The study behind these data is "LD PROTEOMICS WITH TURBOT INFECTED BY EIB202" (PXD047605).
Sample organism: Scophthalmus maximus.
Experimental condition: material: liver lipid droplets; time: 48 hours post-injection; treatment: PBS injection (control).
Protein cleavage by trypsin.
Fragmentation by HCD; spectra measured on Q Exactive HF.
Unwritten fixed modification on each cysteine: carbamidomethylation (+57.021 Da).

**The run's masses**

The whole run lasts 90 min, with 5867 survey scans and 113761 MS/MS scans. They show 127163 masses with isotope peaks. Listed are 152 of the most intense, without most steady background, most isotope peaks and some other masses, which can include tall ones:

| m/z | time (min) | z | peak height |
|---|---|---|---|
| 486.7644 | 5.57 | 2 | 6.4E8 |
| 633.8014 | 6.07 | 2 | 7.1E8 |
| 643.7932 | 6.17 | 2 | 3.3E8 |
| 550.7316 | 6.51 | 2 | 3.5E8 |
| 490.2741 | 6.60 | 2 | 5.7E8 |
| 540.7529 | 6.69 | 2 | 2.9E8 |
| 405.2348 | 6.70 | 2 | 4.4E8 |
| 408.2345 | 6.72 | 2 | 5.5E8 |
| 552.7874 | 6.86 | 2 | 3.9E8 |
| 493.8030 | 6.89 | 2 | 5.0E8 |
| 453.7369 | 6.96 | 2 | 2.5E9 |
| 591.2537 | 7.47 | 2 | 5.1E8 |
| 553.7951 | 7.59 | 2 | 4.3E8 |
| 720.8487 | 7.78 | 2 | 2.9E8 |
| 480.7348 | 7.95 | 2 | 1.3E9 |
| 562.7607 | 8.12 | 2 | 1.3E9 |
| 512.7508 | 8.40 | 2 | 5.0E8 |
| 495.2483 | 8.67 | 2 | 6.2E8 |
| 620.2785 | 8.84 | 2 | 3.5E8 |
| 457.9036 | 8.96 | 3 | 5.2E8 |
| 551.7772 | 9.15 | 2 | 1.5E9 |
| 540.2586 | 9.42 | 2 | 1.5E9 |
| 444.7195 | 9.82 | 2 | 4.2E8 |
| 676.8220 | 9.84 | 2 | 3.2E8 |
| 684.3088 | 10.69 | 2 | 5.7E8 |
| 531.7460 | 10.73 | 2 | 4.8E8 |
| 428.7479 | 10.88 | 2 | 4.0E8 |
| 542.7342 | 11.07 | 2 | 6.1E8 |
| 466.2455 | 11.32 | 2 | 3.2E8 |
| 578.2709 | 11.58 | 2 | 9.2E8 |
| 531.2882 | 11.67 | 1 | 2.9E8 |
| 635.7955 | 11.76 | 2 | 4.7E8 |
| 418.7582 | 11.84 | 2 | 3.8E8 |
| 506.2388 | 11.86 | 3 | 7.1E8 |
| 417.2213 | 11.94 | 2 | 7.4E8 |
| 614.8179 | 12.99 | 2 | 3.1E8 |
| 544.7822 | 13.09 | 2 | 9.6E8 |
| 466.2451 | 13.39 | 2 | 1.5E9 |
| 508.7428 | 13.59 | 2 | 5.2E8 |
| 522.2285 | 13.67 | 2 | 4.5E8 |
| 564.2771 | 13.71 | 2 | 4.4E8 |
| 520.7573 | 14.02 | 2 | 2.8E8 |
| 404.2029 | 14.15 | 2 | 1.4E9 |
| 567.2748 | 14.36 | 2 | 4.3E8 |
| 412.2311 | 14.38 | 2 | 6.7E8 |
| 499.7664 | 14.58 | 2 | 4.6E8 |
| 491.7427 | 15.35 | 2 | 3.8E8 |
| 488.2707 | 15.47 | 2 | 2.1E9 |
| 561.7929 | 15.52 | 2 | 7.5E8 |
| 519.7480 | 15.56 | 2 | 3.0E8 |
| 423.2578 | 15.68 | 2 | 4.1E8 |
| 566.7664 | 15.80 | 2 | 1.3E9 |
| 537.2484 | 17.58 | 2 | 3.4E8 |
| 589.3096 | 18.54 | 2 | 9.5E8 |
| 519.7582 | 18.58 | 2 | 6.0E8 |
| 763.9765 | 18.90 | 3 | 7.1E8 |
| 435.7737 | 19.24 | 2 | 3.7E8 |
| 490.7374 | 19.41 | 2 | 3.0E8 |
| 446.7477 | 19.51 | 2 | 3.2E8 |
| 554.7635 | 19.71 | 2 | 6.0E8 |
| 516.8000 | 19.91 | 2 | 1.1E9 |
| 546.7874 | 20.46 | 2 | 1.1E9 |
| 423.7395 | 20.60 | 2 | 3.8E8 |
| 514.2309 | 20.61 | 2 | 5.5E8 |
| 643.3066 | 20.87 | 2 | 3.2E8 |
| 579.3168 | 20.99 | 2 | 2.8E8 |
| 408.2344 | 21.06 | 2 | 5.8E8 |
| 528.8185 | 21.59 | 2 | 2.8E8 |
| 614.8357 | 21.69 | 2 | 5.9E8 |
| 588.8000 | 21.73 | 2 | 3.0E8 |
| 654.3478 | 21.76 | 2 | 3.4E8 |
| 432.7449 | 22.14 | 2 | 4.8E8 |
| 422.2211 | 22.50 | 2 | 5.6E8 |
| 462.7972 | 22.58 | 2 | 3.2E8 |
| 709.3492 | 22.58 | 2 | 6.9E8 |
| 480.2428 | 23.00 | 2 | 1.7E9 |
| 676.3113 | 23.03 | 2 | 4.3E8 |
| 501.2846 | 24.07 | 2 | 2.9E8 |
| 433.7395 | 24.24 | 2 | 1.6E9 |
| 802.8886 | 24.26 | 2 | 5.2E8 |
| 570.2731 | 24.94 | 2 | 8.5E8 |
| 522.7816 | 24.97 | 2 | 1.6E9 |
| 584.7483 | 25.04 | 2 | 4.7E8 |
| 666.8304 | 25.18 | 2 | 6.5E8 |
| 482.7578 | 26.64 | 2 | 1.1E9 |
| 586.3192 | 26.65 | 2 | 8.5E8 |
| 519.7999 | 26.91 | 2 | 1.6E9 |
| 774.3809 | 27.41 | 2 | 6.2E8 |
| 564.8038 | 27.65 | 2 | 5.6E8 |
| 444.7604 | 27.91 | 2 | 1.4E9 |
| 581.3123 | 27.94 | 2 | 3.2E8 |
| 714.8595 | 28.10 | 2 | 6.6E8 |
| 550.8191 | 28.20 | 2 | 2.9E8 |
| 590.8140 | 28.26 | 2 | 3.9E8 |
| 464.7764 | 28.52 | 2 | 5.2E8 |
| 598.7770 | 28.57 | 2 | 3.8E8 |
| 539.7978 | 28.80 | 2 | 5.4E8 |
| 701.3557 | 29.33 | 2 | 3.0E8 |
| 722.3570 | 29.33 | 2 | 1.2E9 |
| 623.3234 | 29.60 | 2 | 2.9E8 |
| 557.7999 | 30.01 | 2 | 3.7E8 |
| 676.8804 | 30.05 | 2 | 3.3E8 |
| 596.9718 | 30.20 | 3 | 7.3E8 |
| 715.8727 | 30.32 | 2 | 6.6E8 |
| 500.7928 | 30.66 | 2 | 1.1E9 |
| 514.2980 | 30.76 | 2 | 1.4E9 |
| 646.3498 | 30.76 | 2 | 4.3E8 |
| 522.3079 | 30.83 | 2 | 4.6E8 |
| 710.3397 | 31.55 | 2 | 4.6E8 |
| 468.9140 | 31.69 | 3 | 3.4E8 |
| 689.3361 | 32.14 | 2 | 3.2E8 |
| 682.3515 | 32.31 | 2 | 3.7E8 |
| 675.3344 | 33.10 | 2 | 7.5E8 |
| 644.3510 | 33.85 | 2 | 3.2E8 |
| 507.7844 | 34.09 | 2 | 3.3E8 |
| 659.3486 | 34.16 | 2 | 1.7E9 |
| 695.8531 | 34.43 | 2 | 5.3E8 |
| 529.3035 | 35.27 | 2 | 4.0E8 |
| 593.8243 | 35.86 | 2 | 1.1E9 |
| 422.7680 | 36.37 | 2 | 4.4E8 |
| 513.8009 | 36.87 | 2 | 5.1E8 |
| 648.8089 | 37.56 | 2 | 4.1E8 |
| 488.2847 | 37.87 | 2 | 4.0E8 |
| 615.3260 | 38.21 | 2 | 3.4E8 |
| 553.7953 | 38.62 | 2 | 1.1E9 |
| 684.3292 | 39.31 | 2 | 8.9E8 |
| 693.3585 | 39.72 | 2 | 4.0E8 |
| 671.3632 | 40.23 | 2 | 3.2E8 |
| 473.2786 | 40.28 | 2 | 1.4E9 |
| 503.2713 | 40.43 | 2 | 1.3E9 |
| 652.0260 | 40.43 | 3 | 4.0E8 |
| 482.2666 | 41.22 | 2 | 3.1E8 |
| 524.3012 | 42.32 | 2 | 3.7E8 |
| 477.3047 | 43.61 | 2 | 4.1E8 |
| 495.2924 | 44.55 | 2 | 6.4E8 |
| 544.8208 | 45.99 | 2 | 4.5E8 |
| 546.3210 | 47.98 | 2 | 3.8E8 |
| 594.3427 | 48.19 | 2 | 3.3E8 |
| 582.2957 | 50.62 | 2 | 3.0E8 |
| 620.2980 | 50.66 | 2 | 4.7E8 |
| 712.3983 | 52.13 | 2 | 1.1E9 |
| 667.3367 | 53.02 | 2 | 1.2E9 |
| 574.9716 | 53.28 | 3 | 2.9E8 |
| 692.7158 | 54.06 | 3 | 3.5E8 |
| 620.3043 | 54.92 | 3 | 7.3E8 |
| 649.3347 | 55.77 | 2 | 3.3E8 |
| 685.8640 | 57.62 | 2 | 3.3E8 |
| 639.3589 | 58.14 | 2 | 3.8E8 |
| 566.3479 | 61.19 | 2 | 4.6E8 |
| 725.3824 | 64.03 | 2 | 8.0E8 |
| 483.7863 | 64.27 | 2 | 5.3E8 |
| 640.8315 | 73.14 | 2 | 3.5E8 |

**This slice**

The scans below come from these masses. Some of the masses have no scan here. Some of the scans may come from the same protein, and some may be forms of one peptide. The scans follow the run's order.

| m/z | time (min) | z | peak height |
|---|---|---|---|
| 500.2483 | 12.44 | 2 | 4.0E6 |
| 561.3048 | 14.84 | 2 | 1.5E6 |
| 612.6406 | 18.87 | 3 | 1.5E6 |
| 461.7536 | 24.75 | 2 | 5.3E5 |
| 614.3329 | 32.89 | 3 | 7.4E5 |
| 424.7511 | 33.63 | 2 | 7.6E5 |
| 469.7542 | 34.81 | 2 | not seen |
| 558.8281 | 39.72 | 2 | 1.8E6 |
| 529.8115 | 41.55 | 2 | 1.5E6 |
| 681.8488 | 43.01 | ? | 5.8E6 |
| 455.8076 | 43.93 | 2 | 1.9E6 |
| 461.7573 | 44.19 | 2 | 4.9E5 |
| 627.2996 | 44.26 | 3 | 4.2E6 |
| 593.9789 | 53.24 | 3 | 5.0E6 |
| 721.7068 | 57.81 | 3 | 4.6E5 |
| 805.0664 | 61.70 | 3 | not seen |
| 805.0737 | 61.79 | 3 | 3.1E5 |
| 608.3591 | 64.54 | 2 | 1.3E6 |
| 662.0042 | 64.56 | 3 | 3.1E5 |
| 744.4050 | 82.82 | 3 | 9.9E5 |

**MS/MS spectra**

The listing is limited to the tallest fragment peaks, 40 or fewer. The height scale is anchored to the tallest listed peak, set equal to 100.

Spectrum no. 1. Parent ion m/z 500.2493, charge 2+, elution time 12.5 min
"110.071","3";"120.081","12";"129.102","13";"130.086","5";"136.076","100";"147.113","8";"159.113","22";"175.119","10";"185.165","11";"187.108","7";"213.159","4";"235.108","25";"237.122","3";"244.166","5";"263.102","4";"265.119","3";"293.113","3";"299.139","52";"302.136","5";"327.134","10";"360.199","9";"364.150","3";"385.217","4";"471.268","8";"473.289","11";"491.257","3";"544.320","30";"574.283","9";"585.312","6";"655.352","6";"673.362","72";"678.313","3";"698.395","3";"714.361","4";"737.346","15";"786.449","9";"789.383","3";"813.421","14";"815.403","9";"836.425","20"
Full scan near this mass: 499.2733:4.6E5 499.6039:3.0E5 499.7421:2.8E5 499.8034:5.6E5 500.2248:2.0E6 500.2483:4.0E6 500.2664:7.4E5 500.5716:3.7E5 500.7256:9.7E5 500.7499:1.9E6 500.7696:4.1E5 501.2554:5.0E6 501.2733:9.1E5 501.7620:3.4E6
Putative IDs:
1) YYEALANR: 0.99
Source protein: Protein transport protein SEC23 (F2P81_010650, A0A6A4SRG3)
Annotation:
175.119: y1
360.199: y3
544.320: y5
673.362: y6
836.425: y7
327.134: b2
655.352: y6-H2O
299.139: a2
265.119: internal YE-CO
293.113: internal YE
364.150: internal YEA
136.076: imm. Y

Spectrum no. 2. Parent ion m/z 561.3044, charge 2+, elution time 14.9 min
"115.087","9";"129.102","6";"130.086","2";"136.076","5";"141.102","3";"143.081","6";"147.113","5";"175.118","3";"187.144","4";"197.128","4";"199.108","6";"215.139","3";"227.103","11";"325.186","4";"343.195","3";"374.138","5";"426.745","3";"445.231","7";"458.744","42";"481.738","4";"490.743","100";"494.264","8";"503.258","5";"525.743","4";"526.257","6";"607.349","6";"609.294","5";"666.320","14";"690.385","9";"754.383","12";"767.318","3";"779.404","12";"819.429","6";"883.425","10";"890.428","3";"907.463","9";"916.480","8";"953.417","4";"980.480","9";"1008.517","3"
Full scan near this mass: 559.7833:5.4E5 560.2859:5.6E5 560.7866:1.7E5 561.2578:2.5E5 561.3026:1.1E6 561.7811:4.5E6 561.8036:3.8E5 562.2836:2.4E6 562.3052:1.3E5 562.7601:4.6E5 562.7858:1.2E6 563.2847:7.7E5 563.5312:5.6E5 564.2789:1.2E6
Putative IDs:
1) LTQLYEQAR: 0.85
Source protein: FERM domain containing kindlin 3 (FERMT3, A0A8D3B601)
Annotation:
175.118: y1
503.258: y4
666.320: y5
779.404: y6
907.463: y7
1008.517: y8
215.139: b2
343.195: b3
890.428: y7-NH3
445.231: y7-H2O 2+
197.128: b2-H2O
325.186: b3-H2O
187.144: a2
136.076: imm. Y
Another precursor seems to contribute: AAPEM[Oxidation]ISM[Oxidation]LK, charge 2, m/z 561.78; its peaks: b2 143.081, y1 147.113, y4 494.264, y5 607.349, y6 754.383, y7 883.425, y8 980.480

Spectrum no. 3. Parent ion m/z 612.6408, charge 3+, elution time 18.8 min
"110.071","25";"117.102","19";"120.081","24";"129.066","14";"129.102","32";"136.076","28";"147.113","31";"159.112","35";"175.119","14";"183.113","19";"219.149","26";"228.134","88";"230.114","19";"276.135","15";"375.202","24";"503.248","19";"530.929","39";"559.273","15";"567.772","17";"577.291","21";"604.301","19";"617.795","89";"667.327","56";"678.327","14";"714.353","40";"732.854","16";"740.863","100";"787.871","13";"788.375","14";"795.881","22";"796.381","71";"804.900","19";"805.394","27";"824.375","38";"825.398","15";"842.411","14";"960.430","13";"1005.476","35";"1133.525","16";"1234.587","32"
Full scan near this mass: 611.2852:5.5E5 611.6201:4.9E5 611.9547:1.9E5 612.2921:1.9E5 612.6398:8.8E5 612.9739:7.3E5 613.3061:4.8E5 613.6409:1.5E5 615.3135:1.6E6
Putative IDs:
1) GAVQFVTQYQHSNTQK: 0.99
Source protein: Protein transport protein SEC23 (F2P81_010650, A0A6A4SRG3)
Annotation:
147.113: y1
577.291: y5
714.353: y6
842.411: y7
1005.476: y8
1133.525: y9
1234.587: y10
617.795: y10 2+
667.327: y11 2+
740.863: y12 2+
804.900: y13 2+
129.066: b2
228.134: b3
129.102: y1-H2O
795.881: y13-H2O 2+
796.381: y13-NH3 2+
230.114: internal TQ
276.135: internal QF
375.202: internal VQF
110.071: imm. H
120.081: imm. F
136.076: imm. Y

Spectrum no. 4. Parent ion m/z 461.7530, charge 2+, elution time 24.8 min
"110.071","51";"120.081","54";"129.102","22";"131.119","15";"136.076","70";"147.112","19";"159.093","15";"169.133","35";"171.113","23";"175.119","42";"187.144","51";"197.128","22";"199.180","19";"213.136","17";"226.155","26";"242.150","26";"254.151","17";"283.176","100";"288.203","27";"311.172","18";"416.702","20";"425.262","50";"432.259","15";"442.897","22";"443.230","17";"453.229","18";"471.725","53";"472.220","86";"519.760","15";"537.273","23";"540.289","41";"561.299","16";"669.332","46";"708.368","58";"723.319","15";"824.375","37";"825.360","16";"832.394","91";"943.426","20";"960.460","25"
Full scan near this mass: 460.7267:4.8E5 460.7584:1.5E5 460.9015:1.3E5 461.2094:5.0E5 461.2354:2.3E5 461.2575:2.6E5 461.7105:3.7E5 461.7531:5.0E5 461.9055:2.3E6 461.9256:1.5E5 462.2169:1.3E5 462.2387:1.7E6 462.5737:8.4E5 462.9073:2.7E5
Putative IDs:
1) TLFESAVR: 0.90
Source protein: Asparagine synthetase [glutamine-hydrolyzing] (F2P81_023466, A0A6A4S2A3)
Annotation:
175.119: y1
432.259: y4
561.299: y5
708.368: y6
197.128: b2-H2O
187.144: a2
120.081: imm. F

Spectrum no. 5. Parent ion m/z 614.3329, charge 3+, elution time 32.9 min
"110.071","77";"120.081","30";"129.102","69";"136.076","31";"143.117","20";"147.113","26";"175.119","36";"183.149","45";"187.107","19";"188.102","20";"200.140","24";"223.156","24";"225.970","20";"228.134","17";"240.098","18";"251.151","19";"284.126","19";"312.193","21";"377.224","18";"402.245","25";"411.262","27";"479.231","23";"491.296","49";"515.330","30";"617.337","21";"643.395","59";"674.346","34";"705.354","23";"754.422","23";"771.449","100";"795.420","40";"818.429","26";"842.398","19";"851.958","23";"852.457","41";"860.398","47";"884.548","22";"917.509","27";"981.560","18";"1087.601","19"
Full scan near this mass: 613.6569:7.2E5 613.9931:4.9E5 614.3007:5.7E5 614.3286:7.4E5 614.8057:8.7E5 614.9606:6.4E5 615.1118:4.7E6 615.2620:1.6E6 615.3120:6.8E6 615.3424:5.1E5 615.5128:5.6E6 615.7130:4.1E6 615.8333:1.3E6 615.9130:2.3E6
Putative IDs:
1) SKEESIGEPIQQINLR: 0.99
Source protein: FERM domain containing kindlin 3 (FERMT3, A0A8D3B601)
Annotation:
175.119: y1
402.245: y3
515.330: y4
643.395: y5
771.449: y6
884.548: y7
491.296: y8 2+
674.346: b6
860.398: b8
479.231: b9 2+
754.422: y6-NH3
842.398: b8-H2O
284.126: internal GEP

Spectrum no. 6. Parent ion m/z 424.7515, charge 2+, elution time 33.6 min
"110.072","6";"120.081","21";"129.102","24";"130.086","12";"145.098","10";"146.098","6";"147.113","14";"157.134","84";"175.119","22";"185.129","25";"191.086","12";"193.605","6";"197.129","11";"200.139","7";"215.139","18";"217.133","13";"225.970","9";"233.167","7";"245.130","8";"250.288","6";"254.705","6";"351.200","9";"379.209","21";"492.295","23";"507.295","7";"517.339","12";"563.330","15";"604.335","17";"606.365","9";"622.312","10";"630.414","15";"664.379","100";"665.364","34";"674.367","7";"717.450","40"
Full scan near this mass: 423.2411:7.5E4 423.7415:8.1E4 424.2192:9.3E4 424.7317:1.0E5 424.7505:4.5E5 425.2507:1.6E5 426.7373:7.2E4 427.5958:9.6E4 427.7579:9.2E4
Putative IDs:
1) AITALGFR: 0.85
Source protein: RNA helicase (ddx27, A0A8D3A248)
Annotation:
175.119: y1
379.209: y3
492.295: y4
563.330: y5
664.379: y6
185.129: b2
157.134: a2
197.129: internal IT-H2O
215.139: internal IT
120.081: imm. F

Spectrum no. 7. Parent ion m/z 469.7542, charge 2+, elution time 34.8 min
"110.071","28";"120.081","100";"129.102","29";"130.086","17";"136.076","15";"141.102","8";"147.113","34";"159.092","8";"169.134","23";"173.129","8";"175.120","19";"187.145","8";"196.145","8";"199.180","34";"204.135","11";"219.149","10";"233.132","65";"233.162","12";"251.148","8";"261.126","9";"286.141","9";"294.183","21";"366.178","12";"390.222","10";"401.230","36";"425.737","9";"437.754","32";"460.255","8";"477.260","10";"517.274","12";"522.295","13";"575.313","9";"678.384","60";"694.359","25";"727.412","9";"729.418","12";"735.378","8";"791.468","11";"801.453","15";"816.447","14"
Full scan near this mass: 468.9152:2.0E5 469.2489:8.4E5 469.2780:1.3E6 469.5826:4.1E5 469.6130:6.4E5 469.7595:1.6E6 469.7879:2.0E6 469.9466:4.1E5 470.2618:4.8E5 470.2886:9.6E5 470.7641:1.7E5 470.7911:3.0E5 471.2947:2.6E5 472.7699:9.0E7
Putative IDs:
1) M[Oxidation]LGVEVFK: 0.99
Source protein: tRNA (cytosine(34)-C(5))-methyltransferase (NSUN2, A0A8D3BGD4)
Annotation:
147.113: y1
294.183: y2
522.295: y4
678.384: y6
791.468: y7
261.126: b2
129.102: y1-H2O
130.086: y1-NH3
233.132: a2
437.754: precursor-CH4SO 2+
286.141: internal GVE
120.081: imm. F

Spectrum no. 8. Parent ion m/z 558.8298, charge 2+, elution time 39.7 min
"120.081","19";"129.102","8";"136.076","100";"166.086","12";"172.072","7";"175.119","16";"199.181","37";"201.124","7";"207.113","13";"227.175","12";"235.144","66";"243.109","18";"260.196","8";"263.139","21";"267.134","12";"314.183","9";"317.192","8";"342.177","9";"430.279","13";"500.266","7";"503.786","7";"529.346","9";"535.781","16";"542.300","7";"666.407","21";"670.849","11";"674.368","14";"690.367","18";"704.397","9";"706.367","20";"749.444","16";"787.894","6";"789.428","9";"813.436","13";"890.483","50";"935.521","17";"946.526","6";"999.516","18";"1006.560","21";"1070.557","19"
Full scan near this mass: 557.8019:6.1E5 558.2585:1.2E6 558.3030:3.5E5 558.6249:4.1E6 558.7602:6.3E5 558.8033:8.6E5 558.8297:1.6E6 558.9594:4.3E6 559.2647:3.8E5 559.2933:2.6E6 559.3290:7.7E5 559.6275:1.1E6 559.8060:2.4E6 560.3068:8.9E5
Putative IDs:
1) IITVSVEDIK: 0.90
Source protein: tRNA (cytosine(34)-C(5))-methyltransferase (NSUN2, A0A8D3BGD4)
Annotation:
260.196: y2
690.367: y6
789.428: y7
890.483: y8
227.175: b2
129.102: y1-H2O
199.181: a2
Another precursor seems to contribute: VYAGNVAWM[Oxidation]HVLAAR, charge 3, m/z 558.63; its peaks: y1 175.119, b2 263.139, y3 317.192, y4 430.279, y5 529.346, y6 666.407, y7 813.436, y8 999.516, y9 1070.557

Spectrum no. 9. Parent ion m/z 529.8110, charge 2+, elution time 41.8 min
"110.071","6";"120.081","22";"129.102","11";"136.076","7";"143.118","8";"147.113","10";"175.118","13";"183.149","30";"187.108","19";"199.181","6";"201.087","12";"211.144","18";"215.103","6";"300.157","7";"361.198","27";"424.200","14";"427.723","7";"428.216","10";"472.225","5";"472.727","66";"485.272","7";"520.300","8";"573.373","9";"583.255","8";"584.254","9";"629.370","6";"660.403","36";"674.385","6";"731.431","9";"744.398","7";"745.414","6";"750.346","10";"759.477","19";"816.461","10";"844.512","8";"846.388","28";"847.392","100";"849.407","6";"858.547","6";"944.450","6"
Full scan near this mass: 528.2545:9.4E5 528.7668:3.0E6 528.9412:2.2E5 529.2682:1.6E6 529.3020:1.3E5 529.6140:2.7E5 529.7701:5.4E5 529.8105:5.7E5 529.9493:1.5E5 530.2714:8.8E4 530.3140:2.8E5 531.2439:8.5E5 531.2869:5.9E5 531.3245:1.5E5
Putative IDs:
1) EAVVSALLTR: 0.90
Source protein: RNA helicase (ddx27, A0A8D3A248)
Annotation:
175.118: y1
573.373: y5
660.403: y6
759.477: y7
858.547: y8
201.087: b2
300.157: b3

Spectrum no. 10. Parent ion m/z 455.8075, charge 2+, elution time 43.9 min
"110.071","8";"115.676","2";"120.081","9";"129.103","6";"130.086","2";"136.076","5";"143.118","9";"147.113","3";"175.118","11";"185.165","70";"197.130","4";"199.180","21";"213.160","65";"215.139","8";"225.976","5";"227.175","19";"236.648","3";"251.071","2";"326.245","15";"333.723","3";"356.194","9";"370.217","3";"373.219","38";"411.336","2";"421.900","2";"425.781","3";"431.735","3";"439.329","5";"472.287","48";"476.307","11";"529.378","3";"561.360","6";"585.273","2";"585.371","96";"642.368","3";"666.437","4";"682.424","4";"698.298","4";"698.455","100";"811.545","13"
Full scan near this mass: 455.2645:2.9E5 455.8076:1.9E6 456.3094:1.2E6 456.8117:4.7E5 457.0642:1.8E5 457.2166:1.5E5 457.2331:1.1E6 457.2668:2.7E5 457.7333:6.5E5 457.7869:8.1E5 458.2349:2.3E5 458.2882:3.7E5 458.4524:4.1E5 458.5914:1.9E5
Putative IDs:
1) VLILVPTR: 0.99
Source protein: RNA helicase (ddx27, A0A8D3A248)
Annotation:
175.118: y1
373.219: y3
472.287: y4
236.648: y4 2+
585.371: y5
698.455: y6
811.545: y7
213.160: b2
326.245: b3
439.329: b4
356.194: y3-NH3
185.165: a2
411.336: a4
197.130: internal VP
199.180: internal LI-CO
227.175: internal LI

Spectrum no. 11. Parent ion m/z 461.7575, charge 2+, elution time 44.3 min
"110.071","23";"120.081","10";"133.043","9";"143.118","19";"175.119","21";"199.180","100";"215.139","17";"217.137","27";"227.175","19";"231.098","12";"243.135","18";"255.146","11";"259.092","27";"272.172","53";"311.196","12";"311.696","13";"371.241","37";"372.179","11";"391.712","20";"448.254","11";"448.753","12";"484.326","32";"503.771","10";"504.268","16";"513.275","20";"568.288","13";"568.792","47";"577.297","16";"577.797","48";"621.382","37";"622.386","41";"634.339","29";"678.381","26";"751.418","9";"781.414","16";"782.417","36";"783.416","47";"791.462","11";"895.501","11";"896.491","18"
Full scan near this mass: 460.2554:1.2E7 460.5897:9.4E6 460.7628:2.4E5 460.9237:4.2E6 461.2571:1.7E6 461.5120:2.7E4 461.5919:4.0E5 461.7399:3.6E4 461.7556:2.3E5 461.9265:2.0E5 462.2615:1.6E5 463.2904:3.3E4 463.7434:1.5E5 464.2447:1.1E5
Putative IDs:
1) MLGVEVFK: 0.90
Source protein: tRNA (cytosine(34)-C(5))-methyltransferase (NSUN2, A0A8D3BGD4)
Annotation:
678.381: y6
791.462: y7
217.137: a2
120.081: imm. F
Another precursor seems to contribute: LLEEICHIVPR, charge 3, m/z 460.25; its peaks: y1 175.119, b2 227.175, y2 272.172, y3 371.241, y4 484.326, y5 621.382, y6 781.414

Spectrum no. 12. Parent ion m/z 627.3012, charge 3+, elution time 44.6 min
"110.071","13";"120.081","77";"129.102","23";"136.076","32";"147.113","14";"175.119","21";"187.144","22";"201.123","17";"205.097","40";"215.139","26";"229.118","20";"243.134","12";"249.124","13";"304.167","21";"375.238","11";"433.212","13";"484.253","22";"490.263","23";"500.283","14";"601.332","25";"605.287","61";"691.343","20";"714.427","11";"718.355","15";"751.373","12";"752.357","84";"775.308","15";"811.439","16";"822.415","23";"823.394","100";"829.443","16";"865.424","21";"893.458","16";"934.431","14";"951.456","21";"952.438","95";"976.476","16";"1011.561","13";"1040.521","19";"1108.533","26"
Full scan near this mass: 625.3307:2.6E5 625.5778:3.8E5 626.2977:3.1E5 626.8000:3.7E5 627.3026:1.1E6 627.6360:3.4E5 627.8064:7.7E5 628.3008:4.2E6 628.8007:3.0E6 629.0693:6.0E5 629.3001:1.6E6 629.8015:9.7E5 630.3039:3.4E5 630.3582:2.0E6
Putative IDs:
1) DKDSAEEIYDLTEVPR: 0.90
Source protein: FERM domain containing kindlin 3 (FERMT3, A0A8D3B601)
Annotation:
175.119: y1
500.283: y4
601.332: y5
829.443: y7
775.308: b7
811.439: y7-H2O
136.076: imm. Y

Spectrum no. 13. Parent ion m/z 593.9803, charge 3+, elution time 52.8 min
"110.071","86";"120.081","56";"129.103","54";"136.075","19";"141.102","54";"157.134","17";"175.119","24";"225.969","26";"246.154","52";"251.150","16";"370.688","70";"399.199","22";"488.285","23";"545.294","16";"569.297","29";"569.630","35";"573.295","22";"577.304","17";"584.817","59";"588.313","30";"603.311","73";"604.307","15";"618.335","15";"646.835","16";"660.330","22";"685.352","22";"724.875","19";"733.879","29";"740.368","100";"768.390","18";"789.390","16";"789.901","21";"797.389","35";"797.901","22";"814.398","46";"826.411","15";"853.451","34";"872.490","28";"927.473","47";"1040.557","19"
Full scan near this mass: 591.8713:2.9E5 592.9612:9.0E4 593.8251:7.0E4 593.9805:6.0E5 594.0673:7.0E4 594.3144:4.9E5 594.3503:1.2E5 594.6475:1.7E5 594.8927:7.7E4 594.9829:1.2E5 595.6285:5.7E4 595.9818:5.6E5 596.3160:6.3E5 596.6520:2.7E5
Putative IDs: no confident match

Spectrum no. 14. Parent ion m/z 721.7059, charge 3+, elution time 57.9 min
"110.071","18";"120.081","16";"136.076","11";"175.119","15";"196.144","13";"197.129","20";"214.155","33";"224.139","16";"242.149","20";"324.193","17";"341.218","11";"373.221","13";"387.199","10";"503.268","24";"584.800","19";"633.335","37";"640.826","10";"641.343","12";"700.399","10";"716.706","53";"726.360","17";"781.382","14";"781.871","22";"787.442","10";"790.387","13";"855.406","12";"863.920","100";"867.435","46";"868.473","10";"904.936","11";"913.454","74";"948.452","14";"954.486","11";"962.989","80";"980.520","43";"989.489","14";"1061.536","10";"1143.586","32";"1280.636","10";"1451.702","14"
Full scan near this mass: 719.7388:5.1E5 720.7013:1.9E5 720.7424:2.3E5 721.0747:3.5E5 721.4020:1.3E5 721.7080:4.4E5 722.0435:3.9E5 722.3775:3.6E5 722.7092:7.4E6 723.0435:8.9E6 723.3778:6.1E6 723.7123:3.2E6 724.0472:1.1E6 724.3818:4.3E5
Putative IDs:
1) SFHGPPEPVLLDSSSILPDR: 0.90
Source protein: Protein transport protein SEC23 (F2P81_010650, A0A6A4SRG3)
Annotation:
175.119: y1
387.199: y3
700.399: y6
989.489: y9
948.452: b9
1061.536: b10
110.071: imm. H
120.081: imm. F

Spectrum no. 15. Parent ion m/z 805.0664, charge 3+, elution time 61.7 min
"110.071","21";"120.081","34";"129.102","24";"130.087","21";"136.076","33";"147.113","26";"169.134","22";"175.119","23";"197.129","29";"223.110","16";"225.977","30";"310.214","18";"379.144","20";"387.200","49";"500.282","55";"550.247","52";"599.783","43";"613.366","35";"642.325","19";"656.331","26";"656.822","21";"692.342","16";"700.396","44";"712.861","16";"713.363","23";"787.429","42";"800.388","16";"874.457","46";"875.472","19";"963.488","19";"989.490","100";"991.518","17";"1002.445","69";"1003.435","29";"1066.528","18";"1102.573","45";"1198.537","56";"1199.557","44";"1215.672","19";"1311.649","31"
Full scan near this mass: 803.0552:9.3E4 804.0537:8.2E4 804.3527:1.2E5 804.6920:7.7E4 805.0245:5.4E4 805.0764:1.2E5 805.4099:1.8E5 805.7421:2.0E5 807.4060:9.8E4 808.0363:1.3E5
Against scan 14, the neutral mass is about 250.08 Da heavier. Recurring here: that scan's y1, y3, y6 and y9. Moved by the same mass: scan 14's b9 to 1198.537 (b11 here).
Putative IDs:
1) SYSFHGPPEPVLLDSSSILPDR: 0.90
Source protein: Protein transport protein SEC23 (F2P81_010650, A0A6A4SRG3)
Annotation:
175.119: y1
387.200: y3
500.282: y4
613.366: y5
700.396: y6
787.429: y7
874.457: y8
989.490: y9
1102.573: y10
1215.672: y11
1002.445: b9
550.247: b10 2+
1198.537: b11
599.783: b11 2+
1311.649: b12
656.331: b12 2+
712.861: b13 2+
223.110: a2
169.134: internal PV-CO
197.129: internal PV
310.214: internal PVL
110.071: imm. H
120.081: imm. F
136.076: imm. Y
713.363: b13 2+ iso1

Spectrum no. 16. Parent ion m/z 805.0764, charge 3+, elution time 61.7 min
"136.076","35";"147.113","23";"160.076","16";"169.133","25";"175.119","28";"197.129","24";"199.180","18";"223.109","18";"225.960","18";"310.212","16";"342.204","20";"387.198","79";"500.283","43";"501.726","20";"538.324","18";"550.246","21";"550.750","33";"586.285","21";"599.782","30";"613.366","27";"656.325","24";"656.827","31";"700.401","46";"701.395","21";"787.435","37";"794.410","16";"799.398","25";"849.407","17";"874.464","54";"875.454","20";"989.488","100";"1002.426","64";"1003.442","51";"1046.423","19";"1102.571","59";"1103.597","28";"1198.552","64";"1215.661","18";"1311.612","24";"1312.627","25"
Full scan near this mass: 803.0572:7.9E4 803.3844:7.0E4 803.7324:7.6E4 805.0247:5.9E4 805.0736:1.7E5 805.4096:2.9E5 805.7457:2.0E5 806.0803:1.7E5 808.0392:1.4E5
Same precursor as scan 15 and at about the same time. Shared peaks include scan 15's y4, y5, y6, y7, y8, y9, y10 and y11.
Putative IDs:
1) SYSFHGPPEPVLLDSSSILPDR: 0.99
Source protein: Protein transport protein SEC23 (F2P81_010650, A0A6A4SRG3)
Annotation:
175.119: y1
387.198: y3
500.283: y4
613.366: y5
700.401: y6
787.435: y7
874.464: y8
989.488: y9
1102.571: y10
1215.661: y11
1002.426: b9
501.726: b9 2+
550.246: b10 2+
1198.552: b11
599.782: b11 2+
656.325: b12 2+
223.109: a2
799.398: precursor-NH3 3+
169.133: internal PV-CO
197.129: internal PV
310.212: internal PVL
342.204: internal LLD
538.324: internal PVLLD
136.076: imm. Y
656.827: b12 2+ iso1

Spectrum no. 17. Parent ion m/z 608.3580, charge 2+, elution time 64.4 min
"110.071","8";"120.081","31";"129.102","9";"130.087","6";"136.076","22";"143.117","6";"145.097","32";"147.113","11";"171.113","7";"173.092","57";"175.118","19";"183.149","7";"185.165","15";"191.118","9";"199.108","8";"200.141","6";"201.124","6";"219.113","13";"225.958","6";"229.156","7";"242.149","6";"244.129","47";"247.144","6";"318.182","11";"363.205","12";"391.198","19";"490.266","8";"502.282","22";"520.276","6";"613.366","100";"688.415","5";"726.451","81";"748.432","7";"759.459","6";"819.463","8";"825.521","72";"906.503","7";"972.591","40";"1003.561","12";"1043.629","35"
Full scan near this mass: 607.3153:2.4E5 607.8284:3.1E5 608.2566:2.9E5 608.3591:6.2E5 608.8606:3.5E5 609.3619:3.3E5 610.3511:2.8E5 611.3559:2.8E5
Putative IDs:
1) TAAFVLPVLER: 0.99
Source protein: RNA helicase (ddx27, A0A8D3A248)
Annotation:
175.118: y1
613.366: y5
726.451: y6
825.521: y7
972.591: y8
1043.629: y9
173.092: b2
244.129: b3
391.198: b4
490.266: b5
145.097: a2
363.205: a4
191.118: internal AF-CO
219.113: internal AF
247.144: internal FV
318.182: internal AFV
120.081: imm. F

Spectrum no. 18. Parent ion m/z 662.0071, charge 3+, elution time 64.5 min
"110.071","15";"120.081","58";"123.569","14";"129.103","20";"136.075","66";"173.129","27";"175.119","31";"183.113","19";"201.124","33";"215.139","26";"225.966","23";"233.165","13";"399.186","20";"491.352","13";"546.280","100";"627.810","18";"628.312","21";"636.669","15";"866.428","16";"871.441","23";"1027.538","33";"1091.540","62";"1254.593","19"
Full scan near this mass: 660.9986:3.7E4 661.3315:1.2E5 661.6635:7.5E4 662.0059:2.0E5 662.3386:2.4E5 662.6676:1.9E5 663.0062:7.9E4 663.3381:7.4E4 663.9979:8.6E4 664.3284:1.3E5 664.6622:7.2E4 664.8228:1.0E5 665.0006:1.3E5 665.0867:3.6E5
Putative IDs:
1) LSESLSLYPQFM[Oxidation]FHLR: 0.90
Source protein: Protein transport protein SEC23 (F2P81_010650, A0A6A4SRG3)
Annotation:
175.119: y1
866.428: y6
1091.540: y8
546.280: y8 2+
1254.593: y9
627.810: y9 2+
201.124: b2
183.113: b2-H2O
399.186: b4-H2O
173.129: a2
110.071: imm. H
120.081: imm. F
136.075: imm. Y
628.312: y9 2+ iso1

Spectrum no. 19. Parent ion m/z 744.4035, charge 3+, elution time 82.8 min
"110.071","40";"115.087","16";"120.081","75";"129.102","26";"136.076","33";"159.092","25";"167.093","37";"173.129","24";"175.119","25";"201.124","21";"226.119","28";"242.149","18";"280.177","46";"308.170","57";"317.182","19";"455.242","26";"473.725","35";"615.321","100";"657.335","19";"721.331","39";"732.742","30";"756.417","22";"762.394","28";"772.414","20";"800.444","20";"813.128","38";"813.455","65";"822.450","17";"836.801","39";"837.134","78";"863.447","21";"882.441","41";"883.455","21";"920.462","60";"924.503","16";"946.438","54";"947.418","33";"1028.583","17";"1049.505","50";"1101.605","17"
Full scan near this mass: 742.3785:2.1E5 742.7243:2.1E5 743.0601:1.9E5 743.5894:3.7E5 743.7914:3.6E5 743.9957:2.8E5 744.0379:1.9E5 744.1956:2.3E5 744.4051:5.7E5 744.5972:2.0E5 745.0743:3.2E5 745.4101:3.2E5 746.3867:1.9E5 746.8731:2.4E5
Putative IDs:
1) STGVALTVAVGLLEGTFPNTGAR: 0.90
Source protein: Protein transport protein SEC23 (F2P81_010650, A0A6A4SRG3)
Annotation:
175.119: y1
615.321: y6
308.170: y6 2+
762.394: y7
863.447: y8
920.462: y9
1049.505: y10
800.444: b9
120.081: imm. F

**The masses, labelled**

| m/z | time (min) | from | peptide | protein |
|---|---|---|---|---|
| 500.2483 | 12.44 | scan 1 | YYEALANR | Protein transport protein SEC23 (A0A6A4SRG3) |
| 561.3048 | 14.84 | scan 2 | LTQLYEQAR | FERMT3 |
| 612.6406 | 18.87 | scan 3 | GAVQFVTQYQHSNTQK | Protein transport protein SEC23 (A0A6A4SRG3) |
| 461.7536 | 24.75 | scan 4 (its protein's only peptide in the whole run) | TLFESAVR | Asparagine synthetase [glutamine-hydrolyzing] (A0A6A4S2A3) (rests on one peptide) |
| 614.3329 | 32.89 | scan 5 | SKEESIGEPIQQINLR | FERMT3 |
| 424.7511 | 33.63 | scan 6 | AITALGFR | ddx27 |
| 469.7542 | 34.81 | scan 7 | M[Oxidation]LGVEVFK | NSUN2 |
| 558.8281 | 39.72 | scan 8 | IITVSVEDIK | NSUN2 |
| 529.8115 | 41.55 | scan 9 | EAVVSALLTR | ddx27 |
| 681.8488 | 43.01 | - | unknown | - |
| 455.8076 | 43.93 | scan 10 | VLILVPTR | ddx27 |
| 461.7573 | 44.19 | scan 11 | MLGVEVFK | NSUN2 |
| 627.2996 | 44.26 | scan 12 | DKDSAEEIYDLTEVPR | FERMT3 |
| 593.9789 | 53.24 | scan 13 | unknown | - |
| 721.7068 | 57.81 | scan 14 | SFHGPPEPVLLDSSSILPDR | Protein transport protein SEC23 (A0A6A4SRG3) |
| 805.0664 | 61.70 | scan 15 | SYSFHGPPEPVLLDSSSILPDR | Protein transport protein SEC23 (A0A6A4SRG3) |
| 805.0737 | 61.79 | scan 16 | SYSFHGPPEPVLLDSSSILPDR | Protein transport protein SEC23 (A0A6A4SRG3) |
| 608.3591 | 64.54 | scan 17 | TAAFVLPVLER | ddx27 |
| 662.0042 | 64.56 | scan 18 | LSESLSLYPQFM[Oxidation]FHLR | Protein transport protein SEC23 (A0A6A4SRG3) |
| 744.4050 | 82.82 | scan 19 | STGVALTVAVGLLEGTFPNTGAR | Protein transport protein SEC23 (A0A6A4SRG3) |

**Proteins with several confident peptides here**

- Scans 1, 3, 14, 15, 16, 18 and 19: 6 peptides of Protein transport protein SEC23 (F2P81_010650, A0A6A4SRG3). These scans cover residues 264-286, 331-338, 478-493, 571-586 and 626-647 of its 852 residues.
- Scans 2, 5 and 12: 3 peptides of FERM domain containing kindlin 3 (FERMT3, A0A8D3B601). These scans cover residues 179-194, 313-321 and 421-436 of its 697 residues.
- Scans 6, 9, 10 and 17: 4 peptides of RNA helicase (ddx27, A0A8D3A248). These scans cover residues 207-214, 244-254, 267-274 and 426-435 of its 767 residues.
- Scans 7, 8 and 11: 2 peptides of tRNA (cytosine(34)-C(5))-methyltransferase (NSUN2, A0A8D3BGD4). These scans cover residues 632-641 and 714-721 of its 783 residues.